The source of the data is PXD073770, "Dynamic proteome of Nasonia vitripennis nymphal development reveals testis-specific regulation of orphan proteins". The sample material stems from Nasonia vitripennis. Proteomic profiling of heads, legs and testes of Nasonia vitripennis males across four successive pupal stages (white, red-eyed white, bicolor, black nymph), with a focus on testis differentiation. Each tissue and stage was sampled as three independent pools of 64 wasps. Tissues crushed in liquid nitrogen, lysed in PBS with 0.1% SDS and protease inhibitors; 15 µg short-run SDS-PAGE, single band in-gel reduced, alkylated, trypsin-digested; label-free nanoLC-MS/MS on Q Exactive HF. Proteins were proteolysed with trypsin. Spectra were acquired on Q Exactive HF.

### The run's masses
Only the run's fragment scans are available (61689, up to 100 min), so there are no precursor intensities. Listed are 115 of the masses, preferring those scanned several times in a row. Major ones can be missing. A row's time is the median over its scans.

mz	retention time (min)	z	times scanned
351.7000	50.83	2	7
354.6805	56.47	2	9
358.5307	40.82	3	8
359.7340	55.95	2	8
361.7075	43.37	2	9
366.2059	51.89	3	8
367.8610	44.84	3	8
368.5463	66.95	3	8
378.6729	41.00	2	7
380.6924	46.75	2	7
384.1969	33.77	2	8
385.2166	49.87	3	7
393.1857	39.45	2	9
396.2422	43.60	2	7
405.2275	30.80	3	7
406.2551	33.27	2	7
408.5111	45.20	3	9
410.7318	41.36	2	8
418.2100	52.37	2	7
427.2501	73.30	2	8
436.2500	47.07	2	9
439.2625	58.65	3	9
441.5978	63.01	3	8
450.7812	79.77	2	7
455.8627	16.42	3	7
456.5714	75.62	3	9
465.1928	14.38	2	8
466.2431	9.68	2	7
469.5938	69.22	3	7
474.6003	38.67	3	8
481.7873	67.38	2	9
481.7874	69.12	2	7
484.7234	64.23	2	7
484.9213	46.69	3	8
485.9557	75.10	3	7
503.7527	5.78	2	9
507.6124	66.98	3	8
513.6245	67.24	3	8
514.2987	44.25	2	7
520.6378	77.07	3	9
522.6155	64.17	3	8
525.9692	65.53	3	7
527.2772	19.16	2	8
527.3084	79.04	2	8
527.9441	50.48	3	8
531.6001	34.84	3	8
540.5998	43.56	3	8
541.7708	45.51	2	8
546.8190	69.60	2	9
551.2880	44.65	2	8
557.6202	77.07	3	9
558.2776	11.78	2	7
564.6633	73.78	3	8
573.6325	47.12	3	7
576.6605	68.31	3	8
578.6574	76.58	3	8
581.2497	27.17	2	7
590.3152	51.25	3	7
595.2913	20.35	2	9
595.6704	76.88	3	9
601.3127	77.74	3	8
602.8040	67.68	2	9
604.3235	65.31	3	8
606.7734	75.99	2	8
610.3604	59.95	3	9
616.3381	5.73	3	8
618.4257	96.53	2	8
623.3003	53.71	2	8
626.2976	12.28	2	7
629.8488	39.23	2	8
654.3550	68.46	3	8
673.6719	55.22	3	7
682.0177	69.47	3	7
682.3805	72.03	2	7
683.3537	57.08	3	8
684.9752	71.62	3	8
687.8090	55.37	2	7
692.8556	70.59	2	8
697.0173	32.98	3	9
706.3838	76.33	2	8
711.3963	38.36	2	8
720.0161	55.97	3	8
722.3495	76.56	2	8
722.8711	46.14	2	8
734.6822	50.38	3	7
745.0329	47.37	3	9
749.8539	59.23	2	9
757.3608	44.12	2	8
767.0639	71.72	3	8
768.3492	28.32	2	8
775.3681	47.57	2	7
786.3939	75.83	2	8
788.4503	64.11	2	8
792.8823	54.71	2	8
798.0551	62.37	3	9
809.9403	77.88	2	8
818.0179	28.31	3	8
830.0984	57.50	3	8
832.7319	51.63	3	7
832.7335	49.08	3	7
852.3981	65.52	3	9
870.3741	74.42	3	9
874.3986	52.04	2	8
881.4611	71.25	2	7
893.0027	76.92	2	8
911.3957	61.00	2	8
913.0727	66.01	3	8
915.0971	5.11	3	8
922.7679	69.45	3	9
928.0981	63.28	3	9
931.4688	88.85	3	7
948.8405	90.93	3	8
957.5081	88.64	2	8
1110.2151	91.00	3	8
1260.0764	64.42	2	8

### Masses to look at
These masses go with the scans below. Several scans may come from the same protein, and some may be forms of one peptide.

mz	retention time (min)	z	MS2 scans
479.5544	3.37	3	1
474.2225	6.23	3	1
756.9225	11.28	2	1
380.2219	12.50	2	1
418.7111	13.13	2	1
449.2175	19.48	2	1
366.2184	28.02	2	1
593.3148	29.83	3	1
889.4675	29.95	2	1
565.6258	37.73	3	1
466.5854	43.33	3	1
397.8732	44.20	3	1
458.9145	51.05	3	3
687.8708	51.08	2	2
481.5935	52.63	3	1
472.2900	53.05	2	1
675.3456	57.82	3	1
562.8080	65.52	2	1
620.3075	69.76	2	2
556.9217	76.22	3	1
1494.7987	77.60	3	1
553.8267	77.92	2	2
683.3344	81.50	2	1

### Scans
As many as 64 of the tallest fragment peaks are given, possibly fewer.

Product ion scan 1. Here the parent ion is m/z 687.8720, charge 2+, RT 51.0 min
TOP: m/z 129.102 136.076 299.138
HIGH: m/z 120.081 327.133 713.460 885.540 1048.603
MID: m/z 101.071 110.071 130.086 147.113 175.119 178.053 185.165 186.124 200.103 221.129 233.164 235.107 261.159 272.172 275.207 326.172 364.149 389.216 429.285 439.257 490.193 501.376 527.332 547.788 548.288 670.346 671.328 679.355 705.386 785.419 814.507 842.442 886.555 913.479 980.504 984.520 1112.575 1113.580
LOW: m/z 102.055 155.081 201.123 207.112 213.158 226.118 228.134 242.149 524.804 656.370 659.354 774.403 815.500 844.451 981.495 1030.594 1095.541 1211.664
Proposed peptides:
1. YYYATPDLLKK	high
From: Multifunctional fusion protein (A0A7M7LJ07)
Assigned peaks: imm Y = 136.076; a2 = 299.138; y1-18 = 129.102; y9 = 1048.603; b2 = 327.133; y8 = 885.540; y6 = 713.460; y7 = 814.507; y1 = 147.113; y1-17 = 130.086; y2 = 275.207; b3 = 490.193; prec-17^2+ = 679.355; int YA = 235.107; y4 = 501.376; int PDL = 326.172; int PDLL = 439.257; y9^2+ = 524.804; y9-18 = 1030.594; y10 = 1211.664; int YA-28 = 207.112

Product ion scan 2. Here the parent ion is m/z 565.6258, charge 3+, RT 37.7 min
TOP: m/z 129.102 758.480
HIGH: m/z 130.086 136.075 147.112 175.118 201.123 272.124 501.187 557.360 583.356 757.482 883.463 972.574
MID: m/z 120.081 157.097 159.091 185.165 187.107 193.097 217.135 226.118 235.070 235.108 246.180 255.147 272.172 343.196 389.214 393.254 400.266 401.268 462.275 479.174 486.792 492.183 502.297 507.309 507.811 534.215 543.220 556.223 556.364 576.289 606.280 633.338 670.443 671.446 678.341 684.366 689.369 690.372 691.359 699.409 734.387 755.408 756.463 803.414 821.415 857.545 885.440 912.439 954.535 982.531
Proposed peptides:
1. YRQQLNASTMLGQGK	high
From: Multifunctional fusion protein (A0A7M7LJ07)
Assigned peaks: y1-18 = 129.102; y1 = 147.112; imm Y = 136.075; y1-17 = 130.086; b4 = 576.289; y5 = 502.297; y4 = 389.214; y8 = 821.415; y7 = 734.387; y6 = 633.338; y2-17 = 187.107; b5 = 689.369; b6 = 803.414

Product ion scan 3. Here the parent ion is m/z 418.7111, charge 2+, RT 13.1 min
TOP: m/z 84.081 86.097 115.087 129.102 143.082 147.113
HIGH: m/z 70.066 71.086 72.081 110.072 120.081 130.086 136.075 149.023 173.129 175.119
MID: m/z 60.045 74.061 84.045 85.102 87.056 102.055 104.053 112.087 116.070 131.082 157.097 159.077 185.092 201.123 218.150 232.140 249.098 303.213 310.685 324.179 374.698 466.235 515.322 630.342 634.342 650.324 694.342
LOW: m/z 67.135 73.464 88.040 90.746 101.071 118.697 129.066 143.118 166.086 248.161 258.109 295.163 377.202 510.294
Proposed peptides:
1. AADLM(+15.99)ATK	high
From: Multifunctional fusion protein (A0A7M7LJ07)
Assigned peaks: y1-18 = 129.102; imm K-17 = 84.081; a2 = 115.087; imm L/I = 86.097; y1 = 147.113; b2 = 143.082; y1-17 = 130.086; y6 = 694.342; y4 = 466.235; imm T = 74.061; imm M = 104.053; y6-64 = 630.342; y5-64 = 515.322; b3 = 258.109; y2 = 248.161; imm D = 88.040

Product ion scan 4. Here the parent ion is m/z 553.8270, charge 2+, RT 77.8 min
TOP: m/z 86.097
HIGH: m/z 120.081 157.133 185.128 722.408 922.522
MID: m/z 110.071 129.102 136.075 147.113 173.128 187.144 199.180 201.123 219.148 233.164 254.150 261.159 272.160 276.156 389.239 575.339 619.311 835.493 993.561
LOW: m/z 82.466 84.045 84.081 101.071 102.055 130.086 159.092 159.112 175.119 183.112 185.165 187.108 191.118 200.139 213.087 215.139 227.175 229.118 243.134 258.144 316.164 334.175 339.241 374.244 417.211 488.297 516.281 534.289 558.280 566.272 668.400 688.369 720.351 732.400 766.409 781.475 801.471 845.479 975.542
Proposed peptides:
1. IASLFSVIEK	high
From: Hydroxysteroid dehydrogenase-like protein 2 (100117097, A0A7M7G8R7)
Assigned peaks: imm L/I = 86.097; imm F = 120.081; a2 = 157.133; b2 = 185.128; y8 = 922.522; y6 = 722.408; int LF-28 = 233.164; y9 = 993.561; int LF = 261.159; int SL-28 = 173.128; y5 = 575.339; y1-18 = 129.102; b3-18 = 254.150; y1 = 147.113; y3 = 389.239; b3 = 272.160; y7 = 835.493; int SL = 201.123; y2 = 276.156; imm K-17 = 84.081; y1-17 = 130.086; int FSV-18 = 316.164; imm E = 102.055; y2-18 = 258.144; int SV-28 = 159.112; int SV = 187.108; int IE-28 = 215.139; y9-18 = 975.542; imm E-18 = 84.045; int SL-18 = 183.112; int IE = 243.134; int FSV = 334.175

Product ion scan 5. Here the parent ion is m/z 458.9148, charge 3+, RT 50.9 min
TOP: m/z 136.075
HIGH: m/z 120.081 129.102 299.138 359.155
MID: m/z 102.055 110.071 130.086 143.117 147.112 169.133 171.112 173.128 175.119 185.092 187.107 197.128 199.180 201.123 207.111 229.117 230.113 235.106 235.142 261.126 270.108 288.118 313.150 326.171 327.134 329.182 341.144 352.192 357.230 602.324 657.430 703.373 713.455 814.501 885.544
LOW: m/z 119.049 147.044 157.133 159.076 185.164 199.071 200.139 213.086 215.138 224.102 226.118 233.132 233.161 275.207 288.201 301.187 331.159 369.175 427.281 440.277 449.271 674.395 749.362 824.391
The same neutral mass as scan 1, at another charge and at about the same time. Shared peaks include scan 1's b2, y1, y2, y6, y7 and y8.
Proposed peptides:
1. YYYATPDLLKK	high
From: Multifunctional fusion protein (A0A7M7LJ07)
Assigned peaks: imm Y = 136.075; a2 = 299.138; y1-18 = 129.102; y1 = 147.112; y6 = 713.455; y1-17 = 130.086; b2 = 327.134; y6^2+ = 357.230; y8 = 885.544; int PDL = 326.171; y7 = 814.501; y2 = 275.207

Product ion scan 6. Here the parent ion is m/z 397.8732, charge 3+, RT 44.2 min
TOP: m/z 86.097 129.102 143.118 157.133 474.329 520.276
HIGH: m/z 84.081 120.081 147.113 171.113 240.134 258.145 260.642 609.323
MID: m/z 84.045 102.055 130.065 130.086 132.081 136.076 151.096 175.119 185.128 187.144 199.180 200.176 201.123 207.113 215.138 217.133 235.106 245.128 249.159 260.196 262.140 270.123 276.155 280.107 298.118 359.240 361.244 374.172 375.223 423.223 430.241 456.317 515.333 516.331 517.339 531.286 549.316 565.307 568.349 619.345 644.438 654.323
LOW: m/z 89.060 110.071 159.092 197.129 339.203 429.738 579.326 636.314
Proposed peptides:
1. EWEKVPFEK	high
From: Multifunctional fusion protein (A0A7M7LJ07)
Assigned peaks: y1-18 = 129.102; y4 = 520.276; y1 = 147.113; imm F = 120.081; y4^2+ = 260.642; imm K-17 = 84.081; y2-18 = 258.145; y3 = 423.223; y2 = 276.155; b2-18 = 298.118; int PFE = 374.172; b5-18 = 654.323; y1-17 = 130.086; a1 = 102.055; imm E-18 = 84.045; y5 = 619.345; y7-18^2+ = 429.738; imm W = 159.092

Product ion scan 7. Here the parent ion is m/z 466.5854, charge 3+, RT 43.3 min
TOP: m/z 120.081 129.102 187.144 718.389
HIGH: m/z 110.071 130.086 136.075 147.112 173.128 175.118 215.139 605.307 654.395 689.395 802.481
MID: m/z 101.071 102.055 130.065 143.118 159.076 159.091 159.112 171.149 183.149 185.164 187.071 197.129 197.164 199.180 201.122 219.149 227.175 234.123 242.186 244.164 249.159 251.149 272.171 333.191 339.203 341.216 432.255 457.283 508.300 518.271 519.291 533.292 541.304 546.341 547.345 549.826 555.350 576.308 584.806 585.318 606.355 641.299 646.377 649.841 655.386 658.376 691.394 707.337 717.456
Proposed peptides:
1. VFNEHLPSEVVK	high
From: RNB domain-containing protein (100122391, A0A7M7HER5)
Assigned peaks: y1-18 = 129.102; imm F = 120.081; y1 = 147.112; imm H = 110.071; y3^2+ = 173.128; y1-17 = 130.086; y6 = 658.376; a3 = 333.191; a2 = 219.149; y11^2+ = 649.841; imm E = 102.055; y10^2+ = 576.308

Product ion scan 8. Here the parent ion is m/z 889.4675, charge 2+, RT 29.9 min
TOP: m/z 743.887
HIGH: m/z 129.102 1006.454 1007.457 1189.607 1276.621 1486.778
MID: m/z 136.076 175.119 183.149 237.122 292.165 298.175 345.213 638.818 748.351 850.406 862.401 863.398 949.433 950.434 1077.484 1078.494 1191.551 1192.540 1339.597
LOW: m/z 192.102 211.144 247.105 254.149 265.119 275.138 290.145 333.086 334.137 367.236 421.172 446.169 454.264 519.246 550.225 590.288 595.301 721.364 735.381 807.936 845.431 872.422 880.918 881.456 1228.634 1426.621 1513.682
Proposed peptides:
1. YKPISPNKETLNSMR	high
From: Multifunctional fusion protein (A0A7M7LJ07)
Assigned peaks: y13^2+ = 743.887; y10 = 1189.607; y13 = 1486.778; y11 = 1276.621; y1 = 175.119; y11^2+ = 638.818; imm Y = 136.076; int PI-28 = 183.149; y7 = 850.406; int PIS = 298.175; b2 = 292.165; y10^2+ = 595.301; int PI = 211.144; y13-17^2+ = 735.381; y14^2+ = 807.936; y6 = 721.364; b2-17 = 275.138
Further peaks fit a co-eluting peptide: YTSSFNAGSNGTASAADR [z=2] - b2 = 265.119; y2 = 290.145; y6 = 590.288; y8 = 748.351; y9 = 862.401; y10 = 949.433; y11 = 1006.454; y12 = 1077.484

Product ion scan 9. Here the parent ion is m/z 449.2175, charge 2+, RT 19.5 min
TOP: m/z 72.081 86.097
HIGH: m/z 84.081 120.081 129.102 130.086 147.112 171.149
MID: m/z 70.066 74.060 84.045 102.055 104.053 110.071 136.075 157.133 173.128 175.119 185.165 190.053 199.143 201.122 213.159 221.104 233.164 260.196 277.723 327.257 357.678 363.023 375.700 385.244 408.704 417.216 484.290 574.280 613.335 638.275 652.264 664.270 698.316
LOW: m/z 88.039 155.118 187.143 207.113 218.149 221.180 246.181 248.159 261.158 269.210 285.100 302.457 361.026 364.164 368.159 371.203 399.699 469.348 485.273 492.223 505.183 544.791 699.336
Proposed peptides:
1. M(+15.99)HGYFVK	high
From: Multifunctional fusion protein (A0A7M7LJ07)
Assigned peaks: imm V = 72.081; y1-18 = 129.102; y1 = 147.112; imm K-17 = 84.081; y1-17 = 130.086; imm F = 120.081; imm Y = 136.075; imm H = 110.071; y5 = 613.335; b2-64 = 221.104; prec-64^2+ = 417.216; y6^2+ = 375.700; imm M = 104.053; b5 = 652.264; y2 = 246.181; b2 = 285.100; int GYF = 368.159; b4 = 505.183

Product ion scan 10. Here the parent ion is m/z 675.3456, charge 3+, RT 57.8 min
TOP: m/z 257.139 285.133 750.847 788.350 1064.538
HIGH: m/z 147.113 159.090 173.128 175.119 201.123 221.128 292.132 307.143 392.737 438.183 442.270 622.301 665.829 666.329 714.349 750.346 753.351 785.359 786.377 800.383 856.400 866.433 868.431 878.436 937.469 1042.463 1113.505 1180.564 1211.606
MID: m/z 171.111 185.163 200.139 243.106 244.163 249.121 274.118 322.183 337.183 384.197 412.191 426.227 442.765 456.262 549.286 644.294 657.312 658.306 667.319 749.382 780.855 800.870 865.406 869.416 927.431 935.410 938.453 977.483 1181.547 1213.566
Proposed peptides:
1. TSRKPEIVADAAYAIMC(+57.02)K	high
From: Hydroxysteroid dehydrogenase-like protein 2 (100117097, A0A7M7G8R7)
Assigned peaks: y1 = 147.113; y6 = 785.359; y2 = 307.143; y10 = 1113.505; y9 = 1042.463; y3 = 438.183; y5 = 622.301; y7 = 856.400; y8 = 927.431; b8^2+ = 456.262

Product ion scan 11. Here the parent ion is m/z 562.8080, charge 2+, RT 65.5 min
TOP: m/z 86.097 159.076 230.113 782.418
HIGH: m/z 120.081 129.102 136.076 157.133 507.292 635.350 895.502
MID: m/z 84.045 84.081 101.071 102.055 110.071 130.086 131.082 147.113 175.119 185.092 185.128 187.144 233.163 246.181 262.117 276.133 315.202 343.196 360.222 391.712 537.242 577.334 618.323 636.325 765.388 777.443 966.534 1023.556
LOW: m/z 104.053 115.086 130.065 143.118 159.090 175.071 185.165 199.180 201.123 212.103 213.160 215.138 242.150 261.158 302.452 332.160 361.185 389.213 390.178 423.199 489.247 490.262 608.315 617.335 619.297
Proposed peptides:
1. TGAIFQFNVK	high
From: Hydroxysteroid dehydrogenase-like protein 2 (100117097, A0A7M7G8R7)
Assigned peaks: b3 = 230.113; imm L/I = 86.097; y6 = 782.418; b2 = 159.076; imm F = 120.081; y4 = 507.292; y1-18 = 129.102; y7 = 895.502; int AI-28 = 157.133; y5 = 635.350; y1 = 147.113; a4 = 315.202; imm K-17 = 84.081; a2 = 131.082; int FQ = 276.133; y3 = 360.222; b4 = 343.196; y1-17 = 130.086; b6 = 618.323; int IF-28 = 233.163; y8 = 966.534; imm Q-17 = 84.045; int FN = 262.117; int AI = 185.128; int FQFN = 537.242; y2 = 246.181; b7 = 765.388; imm Q = 101.071; y6^2+ = 391.712; y9 = 1023.556; b5 = 490.262; int GAI = 242.150; b3-18 = 212.103; int FNV = 361.185; int QFNV = 489.247; int IF = 261.158; int QFN = 390.178; int FQF = 423.199

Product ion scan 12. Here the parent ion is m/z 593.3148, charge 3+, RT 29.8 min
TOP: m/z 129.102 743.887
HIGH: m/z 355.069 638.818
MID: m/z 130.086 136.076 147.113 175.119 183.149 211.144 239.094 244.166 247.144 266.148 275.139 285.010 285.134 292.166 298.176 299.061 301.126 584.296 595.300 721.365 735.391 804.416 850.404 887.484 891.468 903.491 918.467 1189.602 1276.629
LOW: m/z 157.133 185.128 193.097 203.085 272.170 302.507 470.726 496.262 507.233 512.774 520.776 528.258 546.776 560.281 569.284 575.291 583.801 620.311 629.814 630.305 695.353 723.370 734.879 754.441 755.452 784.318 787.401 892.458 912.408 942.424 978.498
The same neutral mass as scan 8, at another charge and at about the same time. The peaks in common include scan 8's y1, y6, y7, y10, y10^2+, y11, y11^2+ and y13^2+.
Proposed peptides:
1. YKPISPNKETLNSMR	high
From: Multifunctional fusion protein (A0A7M7LJ07)
Assigned peaks: y13^2+ = 743.887; y11^2+ = 638.818; imm Y = 136.076; y10^2+ = 595.300; b2 = 292.166; y10 = 1189.602; y1 = 175.119; y6 = 721.365; y7 = 850.404; int PIS = 298.176; b2-17 = 275.139; y11 = 1276.629; y13^3+ = 496.262; y4 = 507.233; y12^2+ = 695.353; y5 = 620.311; y13-18^2+ = 734.879; y11-18^2+ = 629.814; b9-17^2+ = 520.776; y9^2+ = 546.776; y8 = 978.498; y11-17^2+ = 630.305

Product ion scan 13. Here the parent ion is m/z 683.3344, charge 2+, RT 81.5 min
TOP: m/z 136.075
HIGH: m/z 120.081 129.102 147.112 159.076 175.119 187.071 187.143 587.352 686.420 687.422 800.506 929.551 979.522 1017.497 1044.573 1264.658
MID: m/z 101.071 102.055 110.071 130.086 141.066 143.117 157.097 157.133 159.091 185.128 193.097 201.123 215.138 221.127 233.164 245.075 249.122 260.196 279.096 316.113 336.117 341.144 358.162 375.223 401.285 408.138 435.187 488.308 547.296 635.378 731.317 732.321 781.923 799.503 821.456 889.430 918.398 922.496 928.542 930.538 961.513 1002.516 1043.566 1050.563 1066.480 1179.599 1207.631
Proposed peptides:
1. GEEAGTWFLDLK	fairly high
From: Hydroxysteroid dehydrogenase-like protein 2 (100117097, A0A7M7G8R7)
Assigned peaks: imm F = 120.081; b2 = 187.071; a2 = 159.076; y1-18 = 129.102; y8 = 979.522; y1 = 147.112; y2 = 260.196; y5 = 635.378; b3 = 316.113; y9 = 1050.563; y6 = 821.456; y3 = 375.223; imm E = 102.055; y10 = 1179.599; y4 = 488.308; imm W = 159.091; y1-17 = 130.086; y7 = 922.496; y8-18 = 961.513

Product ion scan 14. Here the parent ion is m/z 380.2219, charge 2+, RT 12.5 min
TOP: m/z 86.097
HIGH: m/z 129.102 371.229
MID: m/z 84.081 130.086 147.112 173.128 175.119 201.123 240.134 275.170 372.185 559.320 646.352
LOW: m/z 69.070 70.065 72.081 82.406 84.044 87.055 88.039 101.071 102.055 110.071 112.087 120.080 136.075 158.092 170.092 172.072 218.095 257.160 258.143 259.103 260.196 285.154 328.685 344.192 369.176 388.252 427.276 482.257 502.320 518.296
Proposed peptides:
1. ISGNIQK	high
From: Hydroxysteroid dehydrogenase-like protein 2 (100117097, A0A7M7G8R7)
Assigned peaks: imm L/I = 86.097; y1-18 = 129.102; y3-17 = 371.229; y6 = 646.352; imm K-17 = 84.081; y1 = 147.112; a2 = 173.128; y5 = 559.320; y1-17 = 130.086; y2 = 275.170; b3-18 = 240.134; b2 = 201.123; b4 = 372.185; y2-18 = 257.160; int SGN = 259.103; b3 = 258.143; int GNI = 285.154; imm Q-17 = 84.044; a4 = 344.192; imm Q = 101.071; imm N = 87.055; y3 = 388.252; int GN = 172.072

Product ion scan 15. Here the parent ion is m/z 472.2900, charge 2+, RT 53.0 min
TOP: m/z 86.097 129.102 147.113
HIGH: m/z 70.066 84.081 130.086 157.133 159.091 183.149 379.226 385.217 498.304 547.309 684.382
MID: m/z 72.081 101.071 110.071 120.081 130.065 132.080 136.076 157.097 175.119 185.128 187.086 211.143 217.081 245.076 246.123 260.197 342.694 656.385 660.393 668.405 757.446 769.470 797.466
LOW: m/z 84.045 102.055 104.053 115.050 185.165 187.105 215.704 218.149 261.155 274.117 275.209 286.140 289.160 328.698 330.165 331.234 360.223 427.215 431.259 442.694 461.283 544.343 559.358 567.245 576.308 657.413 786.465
Proposed peptides:
1. RLDIWLK	medium
From: Multifunctional fusion protein (A0A7M7LJ07), if the peptide is right
Assigned peaks: imm L/I = 86.097; y1-18 = 129.102; y1 = 147.113; b5 = 684.382; y1-17 = 130.086; imm W = 159.091; b4 = 498.304; imm K-17 = 84.081; b3 = 385.217; y2 = 260.197; a6 = 769.470; b6 = 797.466; a5 = 656.385; b5^2+ = 342.694; y4 = 559.358

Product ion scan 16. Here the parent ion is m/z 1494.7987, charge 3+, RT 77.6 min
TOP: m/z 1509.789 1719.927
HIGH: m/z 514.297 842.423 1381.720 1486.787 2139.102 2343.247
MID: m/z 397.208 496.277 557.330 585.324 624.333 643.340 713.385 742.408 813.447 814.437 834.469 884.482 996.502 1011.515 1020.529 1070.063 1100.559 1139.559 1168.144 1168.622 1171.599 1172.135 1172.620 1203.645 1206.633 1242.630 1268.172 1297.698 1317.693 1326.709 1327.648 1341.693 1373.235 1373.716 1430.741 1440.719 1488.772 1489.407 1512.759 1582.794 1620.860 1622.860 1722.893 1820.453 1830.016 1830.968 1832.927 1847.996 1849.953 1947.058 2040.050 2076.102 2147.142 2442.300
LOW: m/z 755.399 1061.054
Proposed peptides: none found

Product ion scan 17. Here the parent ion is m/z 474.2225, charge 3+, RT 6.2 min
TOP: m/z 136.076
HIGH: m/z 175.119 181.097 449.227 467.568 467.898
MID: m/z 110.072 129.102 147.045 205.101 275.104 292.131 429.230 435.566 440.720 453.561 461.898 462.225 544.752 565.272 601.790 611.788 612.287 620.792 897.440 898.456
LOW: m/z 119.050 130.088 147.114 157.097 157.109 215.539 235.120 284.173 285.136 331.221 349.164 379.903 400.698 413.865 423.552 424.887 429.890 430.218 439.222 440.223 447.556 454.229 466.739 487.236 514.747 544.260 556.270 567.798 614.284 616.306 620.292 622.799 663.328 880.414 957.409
Proposed peptides:
1. YQTMPHNHQHK	high
From: Multifunctional fusion protein (A0A7M7LJ07)
Assigned peaks: imm Y = 136.076; y7^2+ = 449.227; y1-18 = 129.102; y7 = 897.440; imm H = 110.072; y9^2+ = 565.272; y10-17^2+ = 620.792; b2-17 = 275.104; y7-17^2+ = 440.720; b2 = 292.131; int PHNHQ = 614.284; y1 = 147.114; y5 = 663.328; y9-18^2+ = 556.270; y2 = 284.173; y6^2+ = 400.698; y8^2+ = 514.747; y7-17 = 880.414; y10-18^2+ = 620.292; y1-17 = 130.088; int PHN = 349.164

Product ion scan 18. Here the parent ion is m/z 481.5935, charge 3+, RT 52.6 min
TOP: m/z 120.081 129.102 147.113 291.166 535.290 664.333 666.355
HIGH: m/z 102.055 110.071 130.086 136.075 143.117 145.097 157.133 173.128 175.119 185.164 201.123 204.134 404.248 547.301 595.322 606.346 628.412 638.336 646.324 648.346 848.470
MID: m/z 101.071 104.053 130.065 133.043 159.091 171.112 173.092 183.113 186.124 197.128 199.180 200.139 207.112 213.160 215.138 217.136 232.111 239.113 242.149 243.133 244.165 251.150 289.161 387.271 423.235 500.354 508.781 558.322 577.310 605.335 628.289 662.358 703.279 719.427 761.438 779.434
Proposed peptides:
1. TAIHTAAIEMLSGK	high
From: Hydroxysteroid dehydrogenase-like protein 2 (100117097, A0A7M7G8R7)
Assigned peaks: y1-18 = 129.102; b7 = 666.355; y3 = 291.166; y6 = 664.333; y5 = 535.290; y1 = 147.113; y4 = 404.248; imm H = 110.071; y2 = 204.134; b7-18 = 648.346; int LS = 201.123; a2 = 145.097; imm E = 102.055; int LS-28 = 173.128; y1-17 = 130.086; y6-18 = 646.324; b6 = 595.322; int LS-18 = 183.113; b2 = 173.092; b6-18 = 577.310; imm M = 104.053; b4 = 423.235; int IH = 251.150; b6-18^2+ = 289.161; y13-18^2+ = 662.358; b8 = 779.434; int HT = 239.113; int IE-28 = 215.138; int IE = 243.133; y2-18 = 186.124

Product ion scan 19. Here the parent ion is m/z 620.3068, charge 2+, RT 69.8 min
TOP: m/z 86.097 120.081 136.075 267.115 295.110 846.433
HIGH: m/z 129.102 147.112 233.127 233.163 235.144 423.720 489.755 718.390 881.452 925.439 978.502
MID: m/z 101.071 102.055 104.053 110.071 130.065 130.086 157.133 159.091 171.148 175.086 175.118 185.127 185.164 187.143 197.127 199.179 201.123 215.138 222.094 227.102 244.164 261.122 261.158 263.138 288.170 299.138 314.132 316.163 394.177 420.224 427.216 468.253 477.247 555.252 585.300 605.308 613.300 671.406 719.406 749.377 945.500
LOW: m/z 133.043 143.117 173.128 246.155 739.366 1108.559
Proposed peptides:
1. MYVPESLWSK	high
From: Multifunctional fusion protein (A0A7M7LJ07)
Assigned peaks: a2 = 267.115; imm L/I = 86.097; b2 = 295.110; y7 = 846.433; imm Y = 136.075; y1-18 = 129.102; int YV-28 = 235.144; y7^2+ = 423.720; y1 = 147.112; y8 = 945.500; y3 = 420.224; imm M = 104.053; int SL = 201.123; y1-17 = 130.086; int YV = 263.138; imm W = 159.091; b3 = 394.177; imm E = 102.055; int PE = 227.102; int PESLW = 613.300; y6 = 749.377; int PESL = 427.216; int PES = 314.132; int VP = 197.127; int SL-28 = 173.128; y9 = 1108.559
Further peaks fit a co-eluting peptide: FLPYLQC(+57.02)GIK [z=2] - b2 = 261.158; y4 = 477.247; y5 = 605.308; y6 = 718.390; y7 = 881.452; y8 = 978.502

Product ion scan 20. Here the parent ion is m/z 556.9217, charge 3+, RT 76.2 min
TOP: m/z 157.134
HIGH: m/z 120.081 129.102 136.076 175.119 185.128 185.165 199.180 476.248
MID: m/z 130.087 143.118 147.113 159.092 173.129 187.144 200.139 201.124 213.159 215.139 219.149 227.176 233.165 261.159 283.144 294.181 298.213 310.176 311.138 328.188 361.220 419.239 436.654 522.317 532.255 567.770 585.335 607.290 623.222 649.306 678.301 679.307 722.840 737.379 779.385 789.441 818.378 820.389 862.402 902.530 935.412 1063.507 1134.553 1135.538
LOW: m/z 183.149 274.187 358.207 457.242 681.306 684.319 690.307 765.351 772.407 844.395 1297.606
Proposed peptides: unassigned
A peptide near this m/z would explain some peaks: ILFYAKDFDTFYK [z=3] - y1 = 147.113; b2 = 227.176; y2 = 310.176; y3 = 457.242; y6 = 820.389; y7 = 935.412; y8 = 1063.507; y9 = 1134.553; y10 = 1297.606

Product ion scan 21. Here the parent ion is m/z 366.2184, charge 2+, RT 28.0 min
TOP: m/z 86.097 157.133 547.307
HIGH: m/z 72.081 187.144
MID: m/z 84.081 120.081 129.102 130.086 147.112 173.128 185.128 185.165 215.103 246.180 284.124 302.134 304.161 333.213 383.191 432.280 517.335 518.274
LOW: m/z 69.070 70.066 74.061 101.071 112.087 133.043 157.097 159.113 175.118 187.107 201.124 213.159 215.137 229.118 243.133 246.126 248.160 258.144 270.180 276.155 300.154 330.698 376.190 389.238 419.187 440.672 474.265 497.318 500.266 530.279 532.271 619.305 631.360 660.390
Proposed peptides:
1. AIDVSVK	high
From: Multifunctional fusion protein (A0A7M7LJ07)
Assigned peaks: a2 = 157.133; imm L/I = 86.097; y5 = 547.307; imm V = 72.081; y1 = 147.112; b2 = 185.128; y1-18 = 129.102; y3 = 333.213; y4 = 432.280; int DVS-18 = 284.124; y2 = 246.180; int DVS = 302.134; imm K-17 = 84.081; int DV = 215.103; y1-17 = 130.086; int VS = 187.107; int ID-28 = 201.124; b3 = 300.154; y6 = 660.390; y5-17 = 530.279; int VS-28 = 159.113; int ID = 229.118; y6^2+ = 330.698

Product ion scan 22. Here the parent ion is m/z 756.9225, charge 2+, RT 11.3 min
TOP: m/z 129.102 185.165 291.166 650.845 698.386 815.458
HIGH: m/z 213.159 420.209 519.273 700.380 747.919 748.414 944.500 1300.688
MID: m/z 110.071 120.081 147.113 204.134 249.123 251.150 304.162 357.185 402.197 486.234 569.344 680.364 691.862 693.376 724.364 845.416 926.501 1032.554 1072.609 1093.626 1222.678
Proposed peptides:
1. IVGGNKEPAKVESGK	high
From: Hydroxysteroid dehydrogenase-like protein 2 (100117097, A0A7M7G8R7)
Assigned peaks: y8 = 815.458; y13^2+ = 650.845; a2 = 185.165; b7 = 698.386; y1-18 = 129.102; y3 = 291.166; prec-17^2+ = 748.414; y13 = 1300.688; y14^2+ = 700.380; y4 = 420.209; y9 = 944.500; prec-18^2+ = 747.919; b2 = 213.159; y5 = 519.273; b12 = 1222.678; b11 = 1093.626; y1 = 147.113; y2 = 204.134; y4-18 = 402.197; y9-18 = 926.501; y14-17^2+ = 691.862; b6 = 569.344; int GGNK = 357.185; y10 = 1072.609; b7-18 = 680.364

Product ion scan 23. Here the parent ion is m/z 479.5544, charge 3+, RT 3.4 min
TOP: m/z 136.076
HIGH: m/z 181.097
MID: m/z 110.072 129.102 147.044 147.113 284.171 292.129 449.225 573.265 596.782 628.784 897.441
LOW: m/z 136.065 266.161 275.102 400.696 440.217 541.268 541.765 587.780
Compared with scan 17, the neutral mass is about 16.00 Da heavier. Shared peaks include that scan's b2, y1, y2, y6^2+, y7 and y7^2+. Moved by the same mass, divided by the ion's charge: scan 17's y9^2+ to 573.265.
Proposed peptides:
1. YQTM(+15.99)PHNHQHK	high
From: Multifunctional fusion protein (A0A7M7LJ07)
Assigned peaks: imm Y = 136.076; y10-17^2+ = 628.784; y7^2+ = 449.225; y1-18 = 129.102; y7 = 897.441; imm H = 110.072; y2 = 284.171; b2 = 292.129; y9^2+ = 573.265; y1 = 147.113; y9-64^2+ isotope = 541.765; b2-17 = 275.102; y9-64^2+ = 541.268; y6^2+ = 400.696; y2-18 = 266.161

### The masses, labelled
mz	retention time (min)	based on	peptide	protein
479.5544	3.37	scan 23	YQTM(+15.99)PHNHQHK	Multifunctional fusion protein (A0A7M7LJ07)
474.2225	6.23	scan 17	YQTMPHNHQHK	Multifunctional fusion protein (A0A7M7LJ07)
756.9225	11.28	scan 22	IVGGNKEPAKVESGK	Hydroxysteroid dehydrogenase-like protein 2 (A0A7M7G8R7)
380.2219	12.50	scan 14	ISGNIQK	Hydroxysteroid dehydrogenase-like protein 2 (A0A7M7G8R7)
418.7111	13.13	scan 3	AADLM(+15.99)ATK	Multifunctional fusion protein (A0A7M7LJ07)
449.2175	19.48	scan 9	M(+15.99)HGYFVK	Multifunctional fusion protein (A0A7M7LJ07)
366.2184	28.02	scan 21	AIDVSVK	Multifunctional fusion protein (A0A7M7LJ07)
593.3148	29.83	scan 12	YKPISPNKETLNSMR	Multifunctional fusion protein (A0A7M7LJ07)
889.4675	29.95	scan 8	YKPISPNKETLNSMR	Multifunctional fusion protein (A0A7M7LJ07)
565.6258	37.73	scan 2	YRQQLNASTMLGQGK	Multifunctional fusion protein (A0A7M7LJ07)
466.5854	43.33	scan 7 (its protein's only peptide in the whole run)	VFNEHLPSEVVK	RNB domain-containing protein (A0A7M7HER5) (rests on one peptide)
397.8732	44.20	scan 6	EWEKVPFEK	Multifunctional fusion protein (A0A7M7LJ07)
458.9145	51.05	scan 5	YYYATPDLLKK	Multifunctional fusion protein (A0A7M7LJ07)
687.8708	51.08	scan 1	YYYATPDLLKK	Multifunctional fusion protein (A0A7M7LJ07)
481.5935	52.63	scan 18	TAIHTAAIEMLSGK	Hydroxysteroid dehydrogenase-like protein 2 (A0A7M7G8R7)
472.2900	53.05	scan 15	RLDIWLK (uncertain)	Multifunctional fusion protein (A0A7M7LJ07), if the peptide is right
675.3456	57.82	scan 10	TSRKPEIVADAAYAIMC(+57.02)K	Hydroxysteroid dehydrogenase-like protein 2 (A0A7M7G8R7)
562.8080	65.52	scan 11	TGAIFQFNVK	Hydroxysteroid dehydrogenase-like protein 2 (A0A7M7G8R7)
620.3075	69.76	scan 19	MYVPESLWSK	Multifunctional fusion protein (A0A7M7LJ07)
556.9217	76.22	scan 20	unknown	-
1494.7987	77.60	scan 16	unknown	-
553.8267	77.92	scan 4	IASLFSVIEK	Hydroxysteroid dehydrogenase-like protein 2 (A0A7M7G8R7)
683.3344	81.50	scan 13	GEEAGTWFLDLK	Hydroxysteroid dehydrogenase-like protein 2 (A0A7M7G8R7)

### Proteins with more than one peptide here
- Scans 1, 2, 3, 5, 6, 8, 9, 12, 17, 19, 21 and 23: 9 peptides of Multifunctional fusion protein (A0A7M7LJ07). These scans cover residues 84-94, 98-115, 119-127, 135-157, 176-182, 187-201 and 359-368 of its 568 residues. Scan 15 may belong here too.
- Scans 4, 10, 11, 13, 14, 18 and 22: 7 peptides of Hydroxysteroid dehydrogenase-like protein 2 (100117097, A0A7M7G8R7). These scans cover residues 199-212, 217-234, 286-310, 320-341 and 388-394 of its 409 residues.